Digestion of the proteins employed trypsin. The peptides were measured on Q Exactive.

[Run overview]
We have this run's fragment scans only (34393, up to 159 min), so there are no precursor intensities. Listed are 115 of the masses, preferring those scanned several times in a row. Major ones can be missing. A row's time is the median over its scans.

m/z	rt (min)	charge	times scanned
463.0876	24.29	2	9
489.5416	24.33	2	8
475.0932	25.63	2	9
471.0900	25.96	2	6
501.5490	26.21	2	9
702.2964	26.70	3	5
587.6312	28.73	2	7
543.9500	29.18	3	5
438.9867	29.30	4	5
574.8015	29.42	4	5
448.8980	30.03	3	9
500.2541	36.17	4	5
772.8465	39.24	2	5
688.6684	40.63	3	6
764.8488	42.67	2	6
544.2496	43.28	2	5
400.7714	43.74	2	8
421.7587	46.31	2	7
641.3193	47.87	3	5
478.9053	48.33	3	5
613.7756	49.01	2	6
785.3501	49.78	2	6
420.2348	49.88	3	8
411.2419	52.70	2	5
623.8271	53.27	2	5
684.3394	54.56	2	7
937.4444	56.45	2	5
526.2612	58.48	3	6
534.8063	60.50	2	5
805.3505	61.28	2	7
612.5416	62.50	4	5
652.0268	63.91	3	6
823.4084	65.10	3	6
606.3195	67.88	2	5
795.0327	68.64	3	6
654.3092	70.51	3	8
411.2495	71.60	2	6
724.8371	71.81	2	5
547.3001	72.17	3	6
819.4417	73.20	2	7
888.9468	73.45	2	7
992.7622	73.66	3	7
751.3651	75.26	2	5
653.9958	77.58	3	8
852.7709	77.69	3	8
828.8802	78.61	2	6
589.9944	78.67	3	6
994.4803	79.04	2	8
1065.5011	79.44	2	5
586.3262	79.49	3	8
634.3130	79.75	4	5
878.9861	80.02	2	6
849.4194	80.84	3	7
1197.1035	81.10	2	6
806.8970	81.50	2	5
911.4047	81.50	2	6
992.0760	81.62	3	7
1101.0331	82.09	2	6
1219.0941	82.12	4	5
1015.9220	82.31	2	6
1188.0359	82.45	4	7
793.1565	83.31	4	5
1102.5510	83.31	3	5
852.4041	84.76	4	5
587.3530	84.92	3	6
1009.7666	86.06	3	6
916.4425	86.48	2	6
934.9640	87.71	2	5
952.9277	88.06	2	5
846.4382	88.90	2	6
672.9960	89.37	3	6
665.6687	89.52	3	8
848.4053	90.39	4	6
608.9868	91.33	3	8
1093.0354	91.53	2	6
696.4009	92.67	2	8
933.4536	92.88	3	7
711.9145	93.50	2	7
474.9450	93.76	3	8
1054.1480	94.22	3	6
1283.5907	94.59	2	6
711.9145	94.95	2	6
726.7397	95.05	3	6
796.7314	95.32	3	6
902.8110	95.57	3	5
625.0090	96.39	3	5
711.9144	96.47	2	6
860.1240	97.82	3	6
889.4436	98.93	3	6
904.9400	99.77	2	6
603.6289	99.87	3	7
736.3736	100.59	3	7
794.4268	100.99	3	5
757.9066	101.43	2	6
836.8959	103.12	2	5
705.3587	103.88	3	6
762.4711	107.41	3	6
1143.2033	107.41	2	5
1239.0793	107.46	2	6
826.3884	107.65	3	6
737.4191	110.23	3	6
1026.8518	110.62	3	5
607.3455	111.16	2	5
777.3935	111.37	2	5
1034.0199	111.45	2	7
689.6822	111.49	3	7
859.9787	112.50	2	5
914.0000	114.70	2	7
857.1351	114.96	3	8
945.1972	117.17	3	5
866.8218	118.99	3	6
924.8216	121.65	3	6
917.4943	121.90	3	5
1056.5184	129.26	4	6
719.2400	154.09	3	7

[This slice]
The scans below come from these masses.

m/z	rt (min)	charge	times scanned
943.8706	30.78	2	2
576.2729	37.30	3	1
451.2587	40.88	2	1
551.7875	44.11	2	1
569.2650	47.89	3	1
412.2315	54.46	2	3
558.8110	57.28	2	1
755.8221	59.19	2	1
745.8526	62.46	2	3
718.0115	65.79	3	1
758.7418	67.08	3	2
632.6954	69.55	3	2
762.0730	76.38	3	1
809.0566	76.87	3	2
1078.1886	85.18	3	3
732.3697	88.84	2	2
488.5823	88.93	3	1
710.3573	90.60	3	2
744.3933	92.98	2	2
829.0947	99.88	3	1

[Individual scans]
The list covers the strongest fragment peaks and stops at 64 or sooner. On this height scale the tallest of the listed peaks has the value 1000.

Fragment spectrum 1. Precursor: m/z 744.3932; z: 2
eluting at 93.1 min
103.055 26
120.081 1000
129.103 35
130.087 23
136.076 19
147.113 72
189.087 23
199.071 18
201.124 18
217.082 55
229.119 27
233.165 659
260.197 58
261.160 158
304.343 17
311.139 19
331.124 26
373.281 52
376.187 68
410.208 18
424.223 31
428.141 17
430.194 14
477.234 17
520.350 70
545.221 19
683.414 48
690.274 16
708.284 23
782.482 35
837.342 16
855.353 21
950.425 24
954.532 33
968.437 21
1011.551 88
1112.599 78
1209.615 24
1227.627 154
Interpreted peaks:
147.113: y1
260.197: y2
373.281: y3
520.350: y4
683.414: y5
782.482: y6
954.532: y8
1011.551: y9
1112.599: y10
1227.627: y11
261.160: b2
376.187: b3
477.234: b4
968.437: b9
129.103: y1-H2O
130.087: y1-NH3
1209.615: y11-H2O
950.425: b9-H2O
233.165: a2
189.087: internal DT-CO
199.071: internal DT-H2O
201.124: internal LD-CO
217.082: internal DT
229.119: internal LD
311.139: internal YF
331.124: internal DTGG
410.208: internal VYF
424.223: internal YFL
120.081: imm F
136.076: imm Y
Proposed peptides:
1) FLDTGGDVYFLLK: secure

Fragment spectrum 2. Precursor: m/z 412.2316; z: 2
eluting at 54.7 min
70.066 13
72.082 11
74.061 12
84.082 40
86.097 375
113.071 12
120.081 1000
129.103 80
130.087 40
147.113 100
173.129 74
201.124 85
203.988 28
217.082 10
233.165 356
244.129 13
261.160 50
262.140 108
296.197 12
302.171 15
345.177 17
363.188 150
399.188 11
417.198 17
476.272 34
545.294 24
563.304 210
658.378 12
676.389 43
Interpreted peaks:
147.113: y1
262.140: y2
363.188: y3
476.272: y4
563.304: y5
676.389: y6
261.160: b2
129.103: y1-H2O
130.087: y1-NH3
244.129: y2-H2O
345.177: y3-H2O
545.294: y5-H2O
658.378: y6-H2O
233.165: a2
173.129: internal LS-CO
201.124: internal LS
217.082: internal TD
302.171: internal SLT
417.198: internal SLTD
74.061: imm T
84.082: imm K-NH3
86.097: imm L/I
120.081: imm F
Proposed peptides:
1) FLSLTDK: secure

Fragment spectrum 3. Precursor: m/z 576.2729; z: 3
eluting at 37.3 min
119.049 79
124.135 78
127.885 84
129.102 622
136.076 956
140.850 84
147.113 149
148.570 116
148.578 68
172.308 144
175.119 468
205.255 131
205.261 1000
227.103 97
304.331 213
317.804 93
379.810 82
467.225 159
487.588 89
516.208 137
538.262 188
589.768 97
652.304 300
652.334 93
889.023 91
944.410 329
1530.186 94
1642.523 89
Interpreted peaks:
175.119: y1
467.225: y3
538.262: y4
652.304: y5
944.410: y7
136.076: imm Y
Proposed peptides:
1) TKQPEAQYENAYER: probable

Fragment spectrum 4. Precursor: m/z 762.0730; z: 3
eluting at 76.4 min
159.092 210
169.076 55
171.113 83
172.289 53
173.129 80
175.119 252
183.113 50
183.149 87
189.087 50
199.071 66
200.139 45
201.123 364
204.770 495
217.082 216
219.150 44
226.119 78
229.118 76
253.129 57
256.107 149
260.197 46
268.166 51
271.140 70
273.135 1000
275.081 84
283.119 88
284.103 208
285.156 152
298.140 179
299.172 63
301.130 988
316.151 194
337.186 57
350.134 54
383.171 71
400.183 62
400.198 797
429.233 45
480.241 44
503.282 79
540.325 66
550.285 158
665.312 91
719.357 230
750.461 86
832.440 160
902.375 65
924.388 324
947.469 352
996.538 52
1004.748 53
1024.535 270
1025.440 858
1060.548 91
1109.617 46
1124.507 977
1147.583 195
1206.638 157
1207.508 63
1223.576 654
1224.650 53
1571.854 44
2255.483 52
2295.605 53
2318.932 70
Interpreted peaks:
260.197: y2
503.282: y4
719.357: y6
832.440: y7
947.469: y8
1060.548: y9
1147.583: y10
171.113: b2
285.156: b3
540.325: b5
750.461: b7
1024.535: b9
1224.650: b11
1206.638: b11-H2O
996.538: a9
Proposed peptides:
1) LGNVRPIC(+57.02)NLSIDLSEENLK: secure
Probably mixed in: NWVVTGSDDMMLR [z=2] - y1 175.119, b2 301.130, b3 400.198, y4 550.285, y5 665.312, y8 924.388, y9 1025.440, y10 1124.507, y11 1223.576

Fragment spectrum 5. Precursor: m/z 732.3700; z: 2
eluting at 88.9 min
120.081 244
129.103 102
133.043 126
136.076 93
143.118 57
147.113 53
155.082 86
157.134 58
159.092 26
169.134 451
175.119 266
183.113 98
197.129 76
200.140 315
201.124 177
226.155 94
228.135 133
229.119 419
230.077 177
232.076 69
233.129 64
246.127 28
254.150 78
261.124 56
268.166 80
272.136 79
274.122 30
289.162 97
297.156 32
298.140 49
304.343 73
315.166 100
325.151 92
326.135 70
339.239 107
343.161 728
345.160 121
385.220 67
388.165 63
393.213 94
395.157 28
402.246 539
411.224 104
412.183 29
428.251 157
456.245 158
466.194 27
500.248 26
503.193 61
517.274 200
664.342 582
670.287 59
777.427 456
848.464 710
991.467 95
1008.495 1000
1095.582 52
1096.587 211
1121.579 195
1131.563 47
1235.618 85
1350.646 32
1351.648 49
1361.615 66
Interpreted peaks:
175.119: y1
289.162: y2
402.246: y3
517.274: y4
664.342: y5
777.427: y6
848.464: y7
1008.495: y8
1121.579: y9
1235.618: y10
1350.646: y11
229.119: b2
343.161: b3
456.245: b4
272.136: y2-NH3
385.220: y3-NH3
500.248: y4-NH3
991.467: y8-NH3
325.151: b3-H2O
326.135: b3-NH3
670.287: b6-NH3
201.124: a2
315.166: a3
428.251: a4
200.140: internal NL-CO
228.135: internal NL
230.077: internal DN
232.076: internal C(+57.02)A
246.127: internal LC(+57.02)-CO
274.122: internal LC(+57.02)
345.160: internal LC(+57.02)A
388.165: internal NLC(+57.02)
503.193: internal DNLC(+57.02)
120.081: imm F
133.043: imm C(cam)
1351.648: y11 isotope
Proposed peptides:
1) LDNLC(+57.02)AIFDINR: secure

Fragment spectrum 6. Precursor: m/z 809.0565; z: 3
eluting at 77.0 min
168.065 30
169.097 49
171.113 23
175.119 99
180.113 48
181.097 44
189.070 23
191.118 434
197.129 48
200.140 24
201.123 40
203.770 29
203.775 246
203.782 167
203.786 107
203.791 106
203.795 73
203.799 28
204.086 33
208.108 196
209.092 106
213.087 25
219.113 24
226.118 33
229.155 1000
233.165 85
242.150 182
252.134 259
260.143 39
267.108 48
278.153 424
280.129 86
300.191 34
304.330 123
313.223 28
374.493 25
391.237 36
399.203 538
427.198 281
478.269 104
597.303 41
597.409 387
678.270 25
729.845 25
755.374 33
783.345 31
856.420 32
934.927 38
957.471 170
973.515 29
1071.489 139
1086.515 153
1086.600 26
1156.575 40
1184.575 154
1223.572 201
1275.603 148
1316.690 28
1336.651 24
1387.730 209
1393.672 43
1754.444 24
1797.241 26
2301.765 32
Interpreted peaks:
278.153: y2
391.237: y3
478.269: y4
755.374: y6
856.420: y7
957.471: y8
1086.515: y9
1223.572: y10
1336.651: y11
1393.672: y12
934.927: y17++
226.118: b2
260.143: y2-H2O
208.108: b2-H2O
209.092: b2-NH3
280.129: b3-NH3
427.198: b4-NH3
597.303: b6-NH3
1071.489: b11-H2O
1184.575: b12-H2O
242.150: internal AGI
Proposed peptides:
1) QPAFLGMESAGIHETTYNSIMK: secure

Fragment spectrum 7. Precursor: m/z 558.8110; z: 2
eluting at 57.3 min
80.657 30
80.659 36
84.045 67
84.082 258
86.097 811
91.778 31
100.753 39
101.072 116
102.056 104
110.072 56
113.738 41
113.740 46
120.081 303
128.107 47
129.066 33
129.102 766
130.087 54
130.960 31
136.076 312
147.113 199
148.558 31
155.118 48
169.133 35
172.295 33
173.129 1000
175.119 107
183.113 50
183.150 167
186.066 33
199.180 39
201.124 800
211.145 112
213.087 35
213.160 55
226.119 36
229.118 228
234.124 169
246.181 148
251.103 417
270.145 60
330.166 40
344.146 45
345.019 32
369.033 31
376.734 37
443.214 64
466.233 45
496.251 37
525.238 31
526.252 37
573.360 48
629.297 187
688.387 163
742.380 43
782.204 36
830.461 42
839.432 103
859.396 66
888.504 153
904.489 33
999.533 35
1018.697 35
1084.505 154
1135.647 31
Interpreted peaks:
147.113: y1
246.181: y2
573.360: y5
688.387: y6
888.504: y8
229.118: b2
330.166: b3
129.102: y1-H2O
130.087: y1-NH3
999.533: y9-H2O
526.252: b5-H2O
201.124: a2
344.146: internal DDL
443.214: internal VDDL
84.045: imm E-H2O
84.082: imm K-NH3
86.097: imm L/I
102.056: imm E
Proposed peptides:
1) VETVDDLVVK: secure

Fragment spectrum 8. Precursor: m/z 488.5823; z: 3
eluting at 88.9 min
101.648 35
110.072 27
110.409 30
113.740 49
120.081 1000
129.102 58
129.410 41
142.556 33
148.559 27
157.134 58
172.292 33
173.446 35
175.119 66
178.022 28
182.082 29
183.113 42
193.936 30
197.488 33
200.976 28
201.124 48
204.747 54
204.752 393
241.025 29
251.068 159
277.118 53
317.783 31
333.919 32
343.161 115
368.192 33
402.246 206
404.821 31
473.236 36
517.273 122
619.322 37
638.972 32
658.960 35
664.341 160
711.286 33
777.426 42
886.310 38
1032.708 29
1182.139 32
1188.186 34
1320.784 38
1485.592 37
The same neutral mass as scan 5, at another charge and at about the same time. Recurring here: that scan's b3, y1, y3, y4, y5 and y6.
Interpreted peaks:
175.119: y1
402.246: y3
517.273: y4
664.341: y5
777.426: y6
343.161: b3
201.124: a2
120.081: imm F
Proposed peptides:
1) LDNLC(+57.02)AIFDINR: secure

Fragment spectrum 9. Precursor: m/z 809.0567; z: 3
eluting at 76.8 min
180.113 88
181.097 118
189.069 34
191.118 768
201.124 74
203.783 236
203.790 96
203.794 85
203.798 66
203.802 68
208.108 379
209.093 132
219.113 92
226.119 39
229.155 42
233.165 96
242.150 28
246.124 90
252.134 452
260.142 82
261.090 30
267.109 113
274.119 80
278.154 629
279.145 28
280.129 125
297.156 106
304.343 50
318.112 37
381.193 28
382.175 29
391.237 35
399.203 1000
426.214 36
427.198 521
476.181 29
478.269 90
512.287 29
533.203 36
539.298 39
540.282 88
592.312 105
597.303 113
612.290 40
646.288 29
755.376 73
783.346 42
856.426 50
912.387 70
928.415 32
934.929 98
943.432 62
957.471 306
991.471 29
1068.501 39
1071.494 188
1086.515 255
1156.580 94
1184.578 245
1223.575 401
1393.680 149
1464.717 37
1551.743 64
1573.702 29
The same precursor as scan 6 and at about the same time. The peaks in common include scan 6's y4, y6, y7, y8, y9, y10, y12 and y17++.
Interpreted peaks:
278.154: y2
391.237: y3
478.269: y4
592.312: y5
755.376: y6
856.426: y7
957.471: y8
1086.515: y9
1223.575: y10
612.290: y10++
1393.680: y12
1464.717: y13
1551.743: y14
934.929: y17++
991.471: y18++
226.119: b2
297.156: b3
260.142: y2-H2O
1068.501: y9-H2O
208.108: b2-H2O
209.093: b2-NH3
279.145: b3-H2O
280.129: b3-NH3
426.214: b4-H2O
427.198: b4-NH3
539.298: b5-H2O
540.282: b5-NH3
597.303: b6-NH3
943.432: b9-H2O
1071.494: b11-H2O
1184.578: b12-H2O
189.069: internal GM
191.118: internal AF-CO
201.124: internal SI
219.113: internal AF
242.150: internal AGI
261.090: internal ME
267.109: internal HE
318.112: internal GME
Proposed peptides:
1) QPAFLGMESAGIHETTYNSIMK: secure

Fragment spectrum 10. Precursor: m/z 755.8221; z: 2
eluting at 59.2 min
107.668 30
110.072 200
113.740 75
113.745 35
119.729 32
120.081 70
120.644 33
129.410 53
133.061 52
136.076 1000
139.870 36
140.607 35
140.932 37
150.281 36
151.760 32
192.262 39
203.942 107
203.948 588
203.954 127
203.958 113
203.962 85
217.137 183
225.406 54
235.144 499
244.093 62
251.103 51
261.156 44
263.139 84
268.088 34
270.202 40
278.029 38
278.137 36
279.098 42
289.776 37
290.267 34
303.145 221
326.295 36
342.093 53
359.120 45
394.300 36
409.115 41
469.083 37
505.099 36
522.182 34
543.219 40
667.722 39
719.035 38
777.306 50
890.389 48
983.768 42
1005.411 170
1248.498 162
Interpreted peaks:
303.145: y2
777.306: y6
890.389: y7
1005.411: y8
1248.498: y10
263.139: b2
543.219: y4-H2O
235.144: a2
244.093: internal DQ
251.103: internal YD-CO
279.098: internal YD
359.120: internal DQD
522.182: internal YDQD
110.072: imm H
120.081: imm F
136.076: imm Y
Proposed peptides:
1) VYDQDLSEEEHF: favoured

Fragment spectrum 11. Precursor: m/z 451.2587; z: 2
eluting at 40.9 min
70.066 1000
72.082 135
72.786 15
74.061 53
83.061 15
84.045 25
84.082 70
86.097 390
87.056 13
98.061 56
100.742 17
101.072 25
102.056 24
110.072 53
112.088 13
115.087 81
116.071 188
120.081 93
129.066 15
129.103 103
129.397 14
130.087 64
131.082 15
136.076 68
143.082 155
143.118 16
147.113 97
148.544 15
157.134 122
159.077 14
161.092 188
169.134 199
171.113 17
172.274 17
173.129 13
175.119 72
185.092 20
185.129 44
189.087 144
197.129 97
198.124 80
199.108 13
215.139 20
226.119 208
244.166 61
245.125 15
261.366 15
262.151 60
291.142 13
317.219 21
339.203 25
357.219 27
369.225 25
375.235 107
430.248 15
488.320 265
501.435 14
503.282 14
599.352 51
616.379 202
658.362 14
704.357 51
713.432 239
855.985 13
Interpreted peaks:
175.119: y1
262.151: y2
375.235: y3
488.320: y4
616.379: y5
713.432: y6
357.219: y6++
189.087: b2
245.125: y2-NH3
599.352: y5-NH3
161.092: a2
171.113: internal TP-CO
198.124: internal PQ-CO
199.108: internal TP
226.119: internal PQ
339.203: internal PQI
70.066: imm P
74.061: imm T
84.045: imm Q-NH3
86.097: imm L/I
101.072: imm Q
112.088: imm R-NH3
Proposed peptides:
1) STPQILSR: secure

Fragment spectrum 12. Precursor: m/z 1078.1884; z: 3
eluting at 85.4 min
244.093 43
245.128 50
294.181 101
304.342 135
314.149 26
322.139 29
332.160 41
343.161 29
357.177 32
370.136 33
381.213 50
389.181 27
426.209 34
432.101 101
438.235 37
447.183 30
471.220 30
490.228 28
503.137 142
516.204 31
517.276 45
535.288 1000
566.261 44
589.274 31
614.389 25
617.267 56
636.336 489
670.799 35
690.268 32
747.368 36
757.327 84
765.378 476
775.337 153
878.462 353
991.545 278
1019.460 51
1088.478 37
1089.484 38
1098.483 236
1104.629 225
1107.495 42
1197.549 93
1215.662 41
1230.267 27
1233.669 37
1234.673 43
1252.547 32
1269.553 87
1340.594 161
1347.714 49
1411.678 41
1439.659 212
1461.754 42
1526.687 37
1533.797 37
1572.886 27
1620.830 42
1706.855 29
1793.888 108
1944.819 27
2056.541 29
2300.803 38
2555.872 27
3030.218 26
Interpreted peaks:
294.181: y2
381.213: y3
438.235: y4
535.288: y5
636.336: y6
765.378: y7
878.462: y8
991.545: y9
1104.629: y10
1233.669: y11
1347.714: y12
1461.754: y13
1706.855: y16
1793.888: y17
617.267: b5
775.337: b7
1019.460: b9
1269.553: b11
1340.594: b12
670.799: b12++
1439.659: b13
1526.687: b14
517.276: y5-H2O
747.368: y7-H2O
1215.662: y11-H2O
757.327: b7-H2O
1088.478: b10-H2O
589.274: a5
244.093: internal NE
245.128: internal PF
314.149: internal PFS-H2O
322.139: internal YGT
332.160: internal PFS
343.161: internal TPGS
357.177: internal NEL
389.181: internal PGSF
471.220: internal NNEL
566.261: internal PFSYA
1089.484: b10-H2O isotope
1234.673: y11 isotope
Proposed peptides:
1) TSQHYGTPFSYAVSSSANNELLIETPGSFK: secure

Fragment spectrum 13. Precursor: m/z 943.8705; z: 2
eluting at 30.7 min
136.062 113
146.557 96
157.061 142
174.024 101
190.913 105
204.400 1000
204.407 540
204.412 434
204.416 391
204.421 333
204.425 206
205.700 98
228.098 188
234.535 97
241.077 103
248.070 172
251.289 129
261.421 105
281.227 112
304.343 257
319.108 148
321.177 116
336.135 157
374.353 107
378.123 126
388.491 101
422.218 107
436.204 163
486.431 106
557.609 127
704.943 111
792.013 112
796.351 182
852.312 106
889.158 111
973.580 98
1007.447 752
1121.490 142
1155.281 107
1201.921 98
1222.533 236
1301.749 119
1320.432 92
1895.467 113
Interpreted peaks:
321.177: y3
436.204: y4
796.351: y7
1007.447: y9
1121.490: y10
1222.533: y11
248.070: b2
319.108: b3
1320.432: b12-H2O
Proposed peptides:
1) SC(+57.02)AC(+57.02)GETNPNSC(+57.02)IDSSK: secure

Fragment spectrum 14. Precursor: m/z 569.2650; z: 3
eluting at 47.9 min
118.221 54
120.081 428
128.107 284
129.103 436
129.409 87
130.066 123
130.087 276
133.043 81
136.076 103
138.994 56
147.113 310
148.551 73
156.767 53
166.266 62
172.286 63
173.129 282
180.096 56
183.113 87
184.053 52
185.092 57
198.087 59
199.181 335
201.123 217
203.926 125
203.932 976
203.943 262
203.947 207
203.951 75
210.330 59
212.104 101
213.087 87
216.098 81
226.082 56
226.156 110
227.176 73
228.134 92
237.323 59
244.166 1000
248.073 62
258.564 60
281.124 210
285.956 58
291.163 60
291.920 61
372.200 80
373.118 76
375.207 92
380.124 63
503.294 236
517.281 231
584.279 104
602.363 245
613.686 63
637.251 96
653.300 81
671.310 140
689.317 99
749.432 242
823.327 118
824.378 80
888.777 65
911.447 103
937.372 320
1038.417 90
Interpreted peaks:
147.113: y1
244.166: y2
375.207: y3
517.281: y5
824.378: y7
216.098: b2
372.200: b3
584.279: b5
671.310: b6
129.103: y1-H2O
130.087: y1-NH3
226.156: y2-H2O
198.087: b2-H2O
653.300: b6-H2O
120.081: imm F
133.043: imm C(cam)
Proposed peptides:
1) TNRPDSPNC(+57.02)FAAMPK: secure

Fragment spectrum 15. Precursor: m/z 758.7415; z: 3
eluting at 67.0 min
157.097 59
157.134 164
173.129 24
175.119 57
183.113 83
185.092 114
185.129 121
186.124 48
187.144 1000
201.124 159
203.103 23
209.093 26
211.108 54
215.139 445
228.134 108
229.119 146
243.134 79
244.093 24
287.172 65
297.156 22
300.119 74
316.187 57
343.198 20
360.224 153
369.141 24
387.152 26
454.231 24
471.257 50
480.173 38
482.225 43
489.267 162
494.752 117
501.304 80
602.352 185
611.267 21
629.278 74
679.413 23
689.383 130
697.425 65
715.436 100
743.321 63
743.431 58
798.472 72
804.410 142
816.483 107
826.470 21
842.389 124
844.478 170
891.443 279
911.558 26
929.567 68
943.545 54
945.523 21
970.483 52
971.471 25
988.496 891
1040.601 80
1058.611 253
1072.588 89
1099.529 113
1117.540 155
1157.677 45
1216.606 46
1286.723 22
Interpreted peaks:
360.224: y3
489.267: y4
689.383: y6
804.410: y7
891.443: y8
988.496: y9
494.752: y9++
1117.540: y10
1216.606: y11
215.139: b2
316.187: b3
501.304: b5
602.352: b6
715.436: b7
816.483: b8
929.567: b9
1058.611: b10
1157.677: b11
1286.723: b12
343.198: y3-NH3
471.257: y4-H2O
970.483: y9-H2O
971.471: y9-NH3
1099.529: y10-H2O
697.425: b7-H2O
798.472: b8-H2O
911.558: b9-H2O
1040.601: b10-H2O
187.144: a2
157.097: internal PS-CO
173.129: internal SI-CO
183.113: internal SI-H2O
185.092: internal PS
186.124: internal GK
201.124: internal SI
211.108: internal EV-H2O
229.119: internal EV
243.134: internal LE
244.093: internal EN
287.172: internal TGK
300.119: internal PSD
387.152: internal PSDS
629.278: internal PSDSIE
Proposed peptides:
1) TLTGKTITLEVEPSDSIENVK: secure

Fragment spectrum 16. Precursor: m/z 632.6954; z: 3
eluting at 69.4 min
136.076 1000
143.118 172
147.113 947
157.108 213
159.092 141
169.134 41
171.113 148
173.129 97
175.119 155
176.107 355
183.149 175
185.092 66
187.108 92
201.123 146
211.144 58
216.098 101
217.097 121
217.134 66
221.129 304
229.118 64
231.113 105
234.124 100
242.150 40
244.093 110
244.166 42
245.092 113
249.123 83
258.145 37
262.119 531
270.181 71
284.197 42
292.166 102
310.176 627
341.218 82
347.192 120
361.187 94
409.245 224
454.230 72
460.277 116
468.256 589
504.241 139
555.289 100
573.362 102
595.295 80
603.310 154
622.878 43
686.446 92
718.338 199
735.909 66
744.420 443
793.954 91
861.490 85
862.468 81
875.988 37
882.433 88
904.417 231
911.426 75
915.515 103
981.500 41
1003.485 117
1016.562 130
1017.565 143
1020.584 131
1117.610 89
Interpreted peaks:
147.113: y1
310.176: y2
409.245: y3
862.468: y7
468.256: b4
555.289: b5
622.878: b11++
744.420: b13++
793.954: b14++
292.166: y2-H2O
861.490: y15-H2O++
735.909: b13-NH3++
183.149: internal PL-CO
185.092: internal SP
211.144: internal PL
216.098: internal QD-CO
242.150: internal LQ
244.093: internal QD
454.230: internal PLQD
136.076: imm Y
Proposed peptides:
1) RPVDSPLRLPLQDVYK: probable

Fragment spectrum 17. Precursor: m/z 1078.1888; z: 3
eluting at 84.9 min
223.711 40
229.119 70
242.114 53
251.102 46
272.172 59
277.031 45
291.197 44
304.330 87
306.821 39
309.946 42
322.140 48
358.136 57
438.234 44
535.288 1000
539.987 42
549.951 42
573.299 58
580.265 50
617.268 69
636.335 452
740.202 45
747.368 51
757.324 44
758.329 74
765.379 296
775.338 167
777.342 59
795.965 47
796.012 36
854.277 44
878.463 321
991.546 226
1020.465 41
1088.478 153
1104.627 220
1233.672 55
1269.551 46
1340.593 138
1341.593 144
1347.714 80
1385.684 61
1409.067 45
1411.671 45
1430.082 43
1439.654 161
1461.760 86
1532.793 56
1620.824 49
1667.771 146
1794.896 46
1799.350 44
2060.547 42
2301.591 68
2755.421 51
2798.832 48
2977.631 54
The same precursor as scan 12 and at about the same time. Shared peaks include scan 12's y6, y7, y8, y9, y10, y11, y12 and y13.
Interpreted peaks:
438.234: y4
535.288: y5
636.335: y6
765.379: y7
878.463: y8
991.546: y9
1104.627: y10
1233.672: y11
1347.714: y12
1461.760: y13
1532.793: y14
617.268: b5
775.338: b7
1269.551: b11
1340.593: b12
1439.654: b13
747.368: y7-H2O
757.324: b7-H2O
1088.478: b10-H2O
1411.671: a13
242.114: internal PGS
251.102: internal SY
322.140: internal YGT
358.136: internal NNE
1341.593: b12 isotope
Proposed peptides:
1) TSQHYGTPFSYAVSSSANNELLIETPGSFK: secure

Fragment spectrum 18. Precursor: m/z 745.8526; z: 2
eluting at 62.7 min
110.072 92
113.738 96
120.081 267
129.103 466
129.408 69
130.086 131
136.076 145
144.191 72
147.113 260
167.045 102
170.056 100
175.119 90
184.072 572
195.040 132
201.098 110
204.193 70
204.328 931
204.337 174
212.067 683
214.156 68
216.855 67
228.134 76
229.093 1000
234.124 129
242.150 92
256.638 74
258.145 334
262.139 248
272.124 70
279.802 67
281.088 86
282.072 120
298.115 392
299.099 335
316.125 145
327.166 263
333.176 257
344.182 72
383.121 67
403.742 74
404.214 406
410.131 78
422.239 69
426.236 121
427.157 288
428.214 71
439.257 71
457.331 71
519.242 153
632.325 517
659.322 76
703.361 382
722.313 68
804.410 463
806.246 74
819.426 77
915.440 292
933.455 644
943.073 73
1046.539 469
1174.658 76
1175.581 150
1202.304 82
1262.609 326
Interpreted peaks:
147.113: y1
262.139: y2
333.176: y3
404.214: y4
519.242: y5
632.325: y6
703.361: y7
804.410: y8
933.455: y9
1046.539: y10
1175.581: y11
1262.609: y12
229.093: b2
316.125: b3
129.103: y1-H2O
130.086: y1-NH3
915.440: y9-H2O
212.067: b2-NH3
298.115: b3-H2O
299.099: b3-NH3
427.157: b4-H2O
201.098: a2
344.182: internal LET
Proposed peptides:
1) NNSELETALDAADK: secure

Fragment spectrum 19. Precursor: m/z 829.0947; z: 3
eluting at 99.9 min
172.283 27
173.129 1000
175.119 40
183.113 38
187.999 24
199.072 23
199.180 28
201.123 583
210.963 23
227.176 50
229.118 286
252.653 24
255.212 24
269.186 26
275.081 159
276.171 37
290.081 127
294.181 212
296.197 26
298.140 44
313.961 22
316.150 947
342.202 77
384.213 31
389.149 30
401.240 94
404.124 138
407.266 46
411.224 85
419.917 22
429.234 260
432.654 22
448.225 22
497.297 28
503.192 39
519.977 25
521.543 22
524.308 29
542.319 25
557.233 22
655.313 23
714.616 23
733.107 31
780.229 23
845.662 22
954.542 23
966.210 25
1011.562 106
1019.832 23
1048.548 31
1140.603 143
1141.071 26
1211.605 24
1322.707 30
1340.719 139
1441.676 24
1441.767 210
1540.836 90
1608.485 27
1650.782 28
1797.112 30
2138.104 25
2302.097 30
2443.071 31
Interpreted peaks:
294.181: y2
407.266: y3
954.542: y7
1011.562: y8
1140.603: y9
1340.719: y11
1441.767: y12
1540.836: y13
201.123: b2
316.150: b3
429.234: b4
542.319: b5
276.171: y2-H2O
1322.707: y11-H2O
183.113: b2-H2O
298.140: b3-H2O
411.224: b4-H2O
524.308: b5-H2O
173.129: a2
401.240: a4
199.180: internal LL-CO
227.176: internal LL
229.118: internal LD
275.081: internal NC(+57.02)
290.081: internal C(+57.02)E
342.202: internal LDL
389.149: internal C(+57.02)EV
404.124: internal NC(+57.02)E
503.192: internal NC(+57.02)EV
Proposed peptides:
1) SLDLLNC(+57.02)EVTSIEGYRVEIFK: secure

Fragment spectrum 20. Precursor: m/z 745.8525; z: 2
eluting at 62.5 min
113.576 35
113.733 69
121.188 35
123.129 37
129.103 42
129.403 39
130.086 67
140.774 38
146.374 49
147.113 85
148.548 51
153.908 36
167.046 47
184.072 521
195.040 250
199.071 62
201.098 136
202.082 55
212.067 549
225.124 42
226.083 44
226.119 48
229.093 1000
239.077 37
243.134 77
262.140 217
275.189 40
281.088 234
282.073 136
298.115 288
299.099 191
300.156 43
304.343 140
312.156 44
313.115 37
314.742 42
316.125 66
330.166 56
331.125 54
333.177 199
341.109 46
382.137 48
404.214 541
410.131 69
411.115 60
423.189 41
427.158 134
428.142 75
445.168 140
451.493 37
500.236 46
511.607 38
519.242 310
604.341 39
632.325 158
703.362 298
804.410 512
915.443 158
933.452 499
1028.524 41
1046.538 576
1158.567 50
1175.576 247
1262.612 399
Same precursor as scan 18 and at about the same time. Recurring here: that scan's y5, y6, y7, y8, y9, y10, y11 and y12.
Interpreted peaks:
147.113: y1
262.140: y2
333.177: y3
404.214: y4
519.242: y5
632.325: y6
703.362: y7
804.410: y8
933.452: y9
1046.538: y10
1175.576: y11
1262.612: y12
229.093: b2
316.125: b3
445.168: b4
129.103: y1-H2O
130.086: y1-NH3
915.443: y9-H2O
1028.524: y10-H2O
212.067: b2-NH3
298.115: b3-H2O
299.099: b3-NH3
427.158: b4-H2O
428.142: b4-NH3
201.098: a2
184.072: internal NS-H2O
202.082: internal NS
225.124: internal EL-H2O
243.134: internal EL
300.156: internal ALD
312.156: internal SEL-H2O
313.115: internal NSE-H2O
330.166: internal SEL
331.125: internal NSE
Proposed peptides:
1) NNSELETALDAADK: secure

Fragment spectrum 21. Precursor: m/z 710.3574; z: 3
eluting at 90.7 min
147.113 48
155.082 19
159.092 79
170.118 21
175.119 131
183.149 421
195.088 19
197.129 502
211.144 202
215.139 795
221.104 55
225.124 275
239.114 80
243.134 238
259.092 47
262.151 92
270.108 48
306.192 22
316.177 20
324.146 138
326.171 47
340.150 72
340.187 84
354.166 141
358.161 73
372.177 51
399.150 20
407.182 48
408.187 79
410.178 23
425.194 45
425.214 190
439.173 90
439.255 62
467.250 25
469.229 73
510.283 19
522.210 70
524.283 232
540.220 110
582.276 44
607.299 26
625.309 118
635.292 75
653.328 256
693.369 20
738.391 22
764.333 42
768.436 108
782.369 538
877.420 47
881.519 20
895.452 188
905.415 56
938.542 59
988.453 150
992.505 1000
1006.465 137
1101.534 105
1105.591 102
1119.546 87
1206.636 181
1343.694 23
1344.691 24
Interpreted peaks:
175.119: y1
262.151: y2
425.214: y3
524.283: y4
653.328: y5
782.369: y6
895.452: y7
992.505: y8
1105.591: y9
1206.636: y10
1343.694: y11
243.134: b2
372.177: b3
408.187: y3-NH3
225.124: b2-H2O
354.166: b3-H2O
467.250: b4-H2O
582.276: b5-H2O
905.415: b7-H2O
1006.465: b8-H2O
1119.546: b9-H2O
215.139: a2
183.149: internal IP-CO
211.144: internal IP
221.104: internal HT-H2O
239.114: internal HT
259.092: internal EE
324.146: internal WH
340.150: internal EID-H2O
340.187: internal PIE
358.161: internal EID
407.182: internal WHT-H2O
425.194: internal WHT
439.173: internal DWH
469.229: internal PIEE
540.220: internal DWHT
159.092: imm W
1344.691: y11 isotope
Proposed peptides:
1) ELEIDWHTIPIEEVYSR: secure

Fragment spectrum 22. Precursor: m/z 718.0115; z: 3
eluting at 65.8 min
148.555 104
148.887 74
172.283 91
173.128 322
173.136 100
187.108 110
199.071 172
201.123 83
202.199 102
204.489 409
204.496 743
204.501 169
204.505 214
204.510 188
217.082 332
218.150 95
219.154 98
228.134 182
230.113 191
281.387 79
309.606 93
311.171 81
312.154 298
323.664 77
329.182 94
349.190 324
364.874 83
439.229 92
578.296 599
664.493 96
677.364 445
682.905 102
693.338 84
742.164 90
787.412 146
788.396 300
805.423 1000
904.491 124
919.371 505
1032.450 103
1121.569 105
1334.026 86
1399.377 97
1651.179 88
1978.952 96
Interpreted peaks:
218.150: y2
349.190: y3
578.296: y5
677.364: y6
805.423: y7
904.491: y8
919.371: b9
1032.450: b10
201.123: y2-NH3
787.412: y7-H2O
788.396: y7-NH3
199.071: internal DT-H2O
217.082: internal DT
228.134: internal VQ
230.113: internal TQ
311.171: internal TVQ-H2O
329.182: internal TVQ
Proposed peptides:
1) GTC(+57.02)SHTFGALDTVQVTQMAK: probable

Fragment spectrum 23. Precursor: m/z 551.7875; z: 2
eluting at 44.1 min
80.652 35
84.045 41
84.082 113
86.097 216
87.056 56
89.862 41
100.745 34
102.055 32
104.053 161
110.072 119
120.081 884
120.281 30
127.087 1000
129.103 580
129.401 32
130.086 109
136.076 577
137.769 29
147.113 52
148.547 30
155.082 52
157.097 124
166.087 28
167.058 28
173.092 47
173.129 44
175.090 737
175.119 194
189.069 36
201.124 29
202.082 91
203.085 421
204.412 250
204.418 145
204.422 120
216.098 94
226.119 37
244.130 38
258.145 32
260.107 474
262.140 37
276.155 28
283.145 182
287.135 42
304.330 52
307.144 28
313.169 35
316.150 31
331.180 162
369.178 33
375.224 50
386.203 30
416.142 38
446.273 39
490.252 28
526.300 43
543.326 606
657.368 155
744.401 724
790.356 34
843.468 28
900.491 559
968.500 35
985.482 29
Interpreted peaks:
175.119: y1
446.273: y4
543.326: y5
657.368: y6
744.401: y7
843.468: y8
900.491: y9
203.085: b2
260.107: b3
526.300: y5-NH3
175.090: a2
129.103: internal GV-CO
157.097: internal GV
189.069: internal MG
202.082: internal SN
226.119: internal GVS-H2O
244.130: internal GVS
86.097: imm L/I
87.056: imm N
104.053: imm M
Proposed peptides:
1) AMGVSNPSALR: secure

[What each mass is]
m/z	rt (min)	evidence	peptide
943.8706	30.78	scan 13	SC(+57.02)AC(+57.02)GETNPNSC(+57.02)IDSSK
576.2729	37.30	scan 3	TKQPEAQYENAYER
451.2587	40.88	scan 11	STPQILSR
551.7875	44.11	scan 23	AMGVSNPSALR
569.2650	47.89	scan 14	TNRPDSPNC(+57.02)FAAMPK
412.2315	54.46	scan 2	FLSLTDK
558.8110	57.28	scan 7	VETVDDLVVK
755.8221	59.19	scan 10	VYDQDLSEEEHF (uncertain)
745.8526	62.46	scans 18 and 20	NNSELETALDAADK
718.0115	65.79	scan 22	GTC(+57.02)SHTFGALDTVQVTQMAK
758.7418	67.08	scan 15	TLTGKTITLEVEPSDSIENVK
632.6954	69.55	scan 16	RPVDSPLRLPLQDVYK
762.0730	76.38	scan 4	LGNVRPIC(+57.02)NLSIDLSEENLK
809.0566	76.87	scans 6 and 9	QPAFLGMESAGIHETTYNSIMK
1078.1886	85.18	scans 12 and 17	TSQHYGTPFSYAVSSSANNELLIETPGSFK
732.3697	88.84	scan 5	LDNLC(+57.02)AIFDINR
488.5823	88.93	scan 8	LDNLC(+57.02)AIFDINR
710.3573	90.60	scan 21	ELEIDWHTIPIEEVYSR
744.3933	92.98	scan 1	FLDTGGDVYFLLK
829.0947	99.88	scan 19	SLDLLNC(+57.02)EVTSIEGYRVEIFK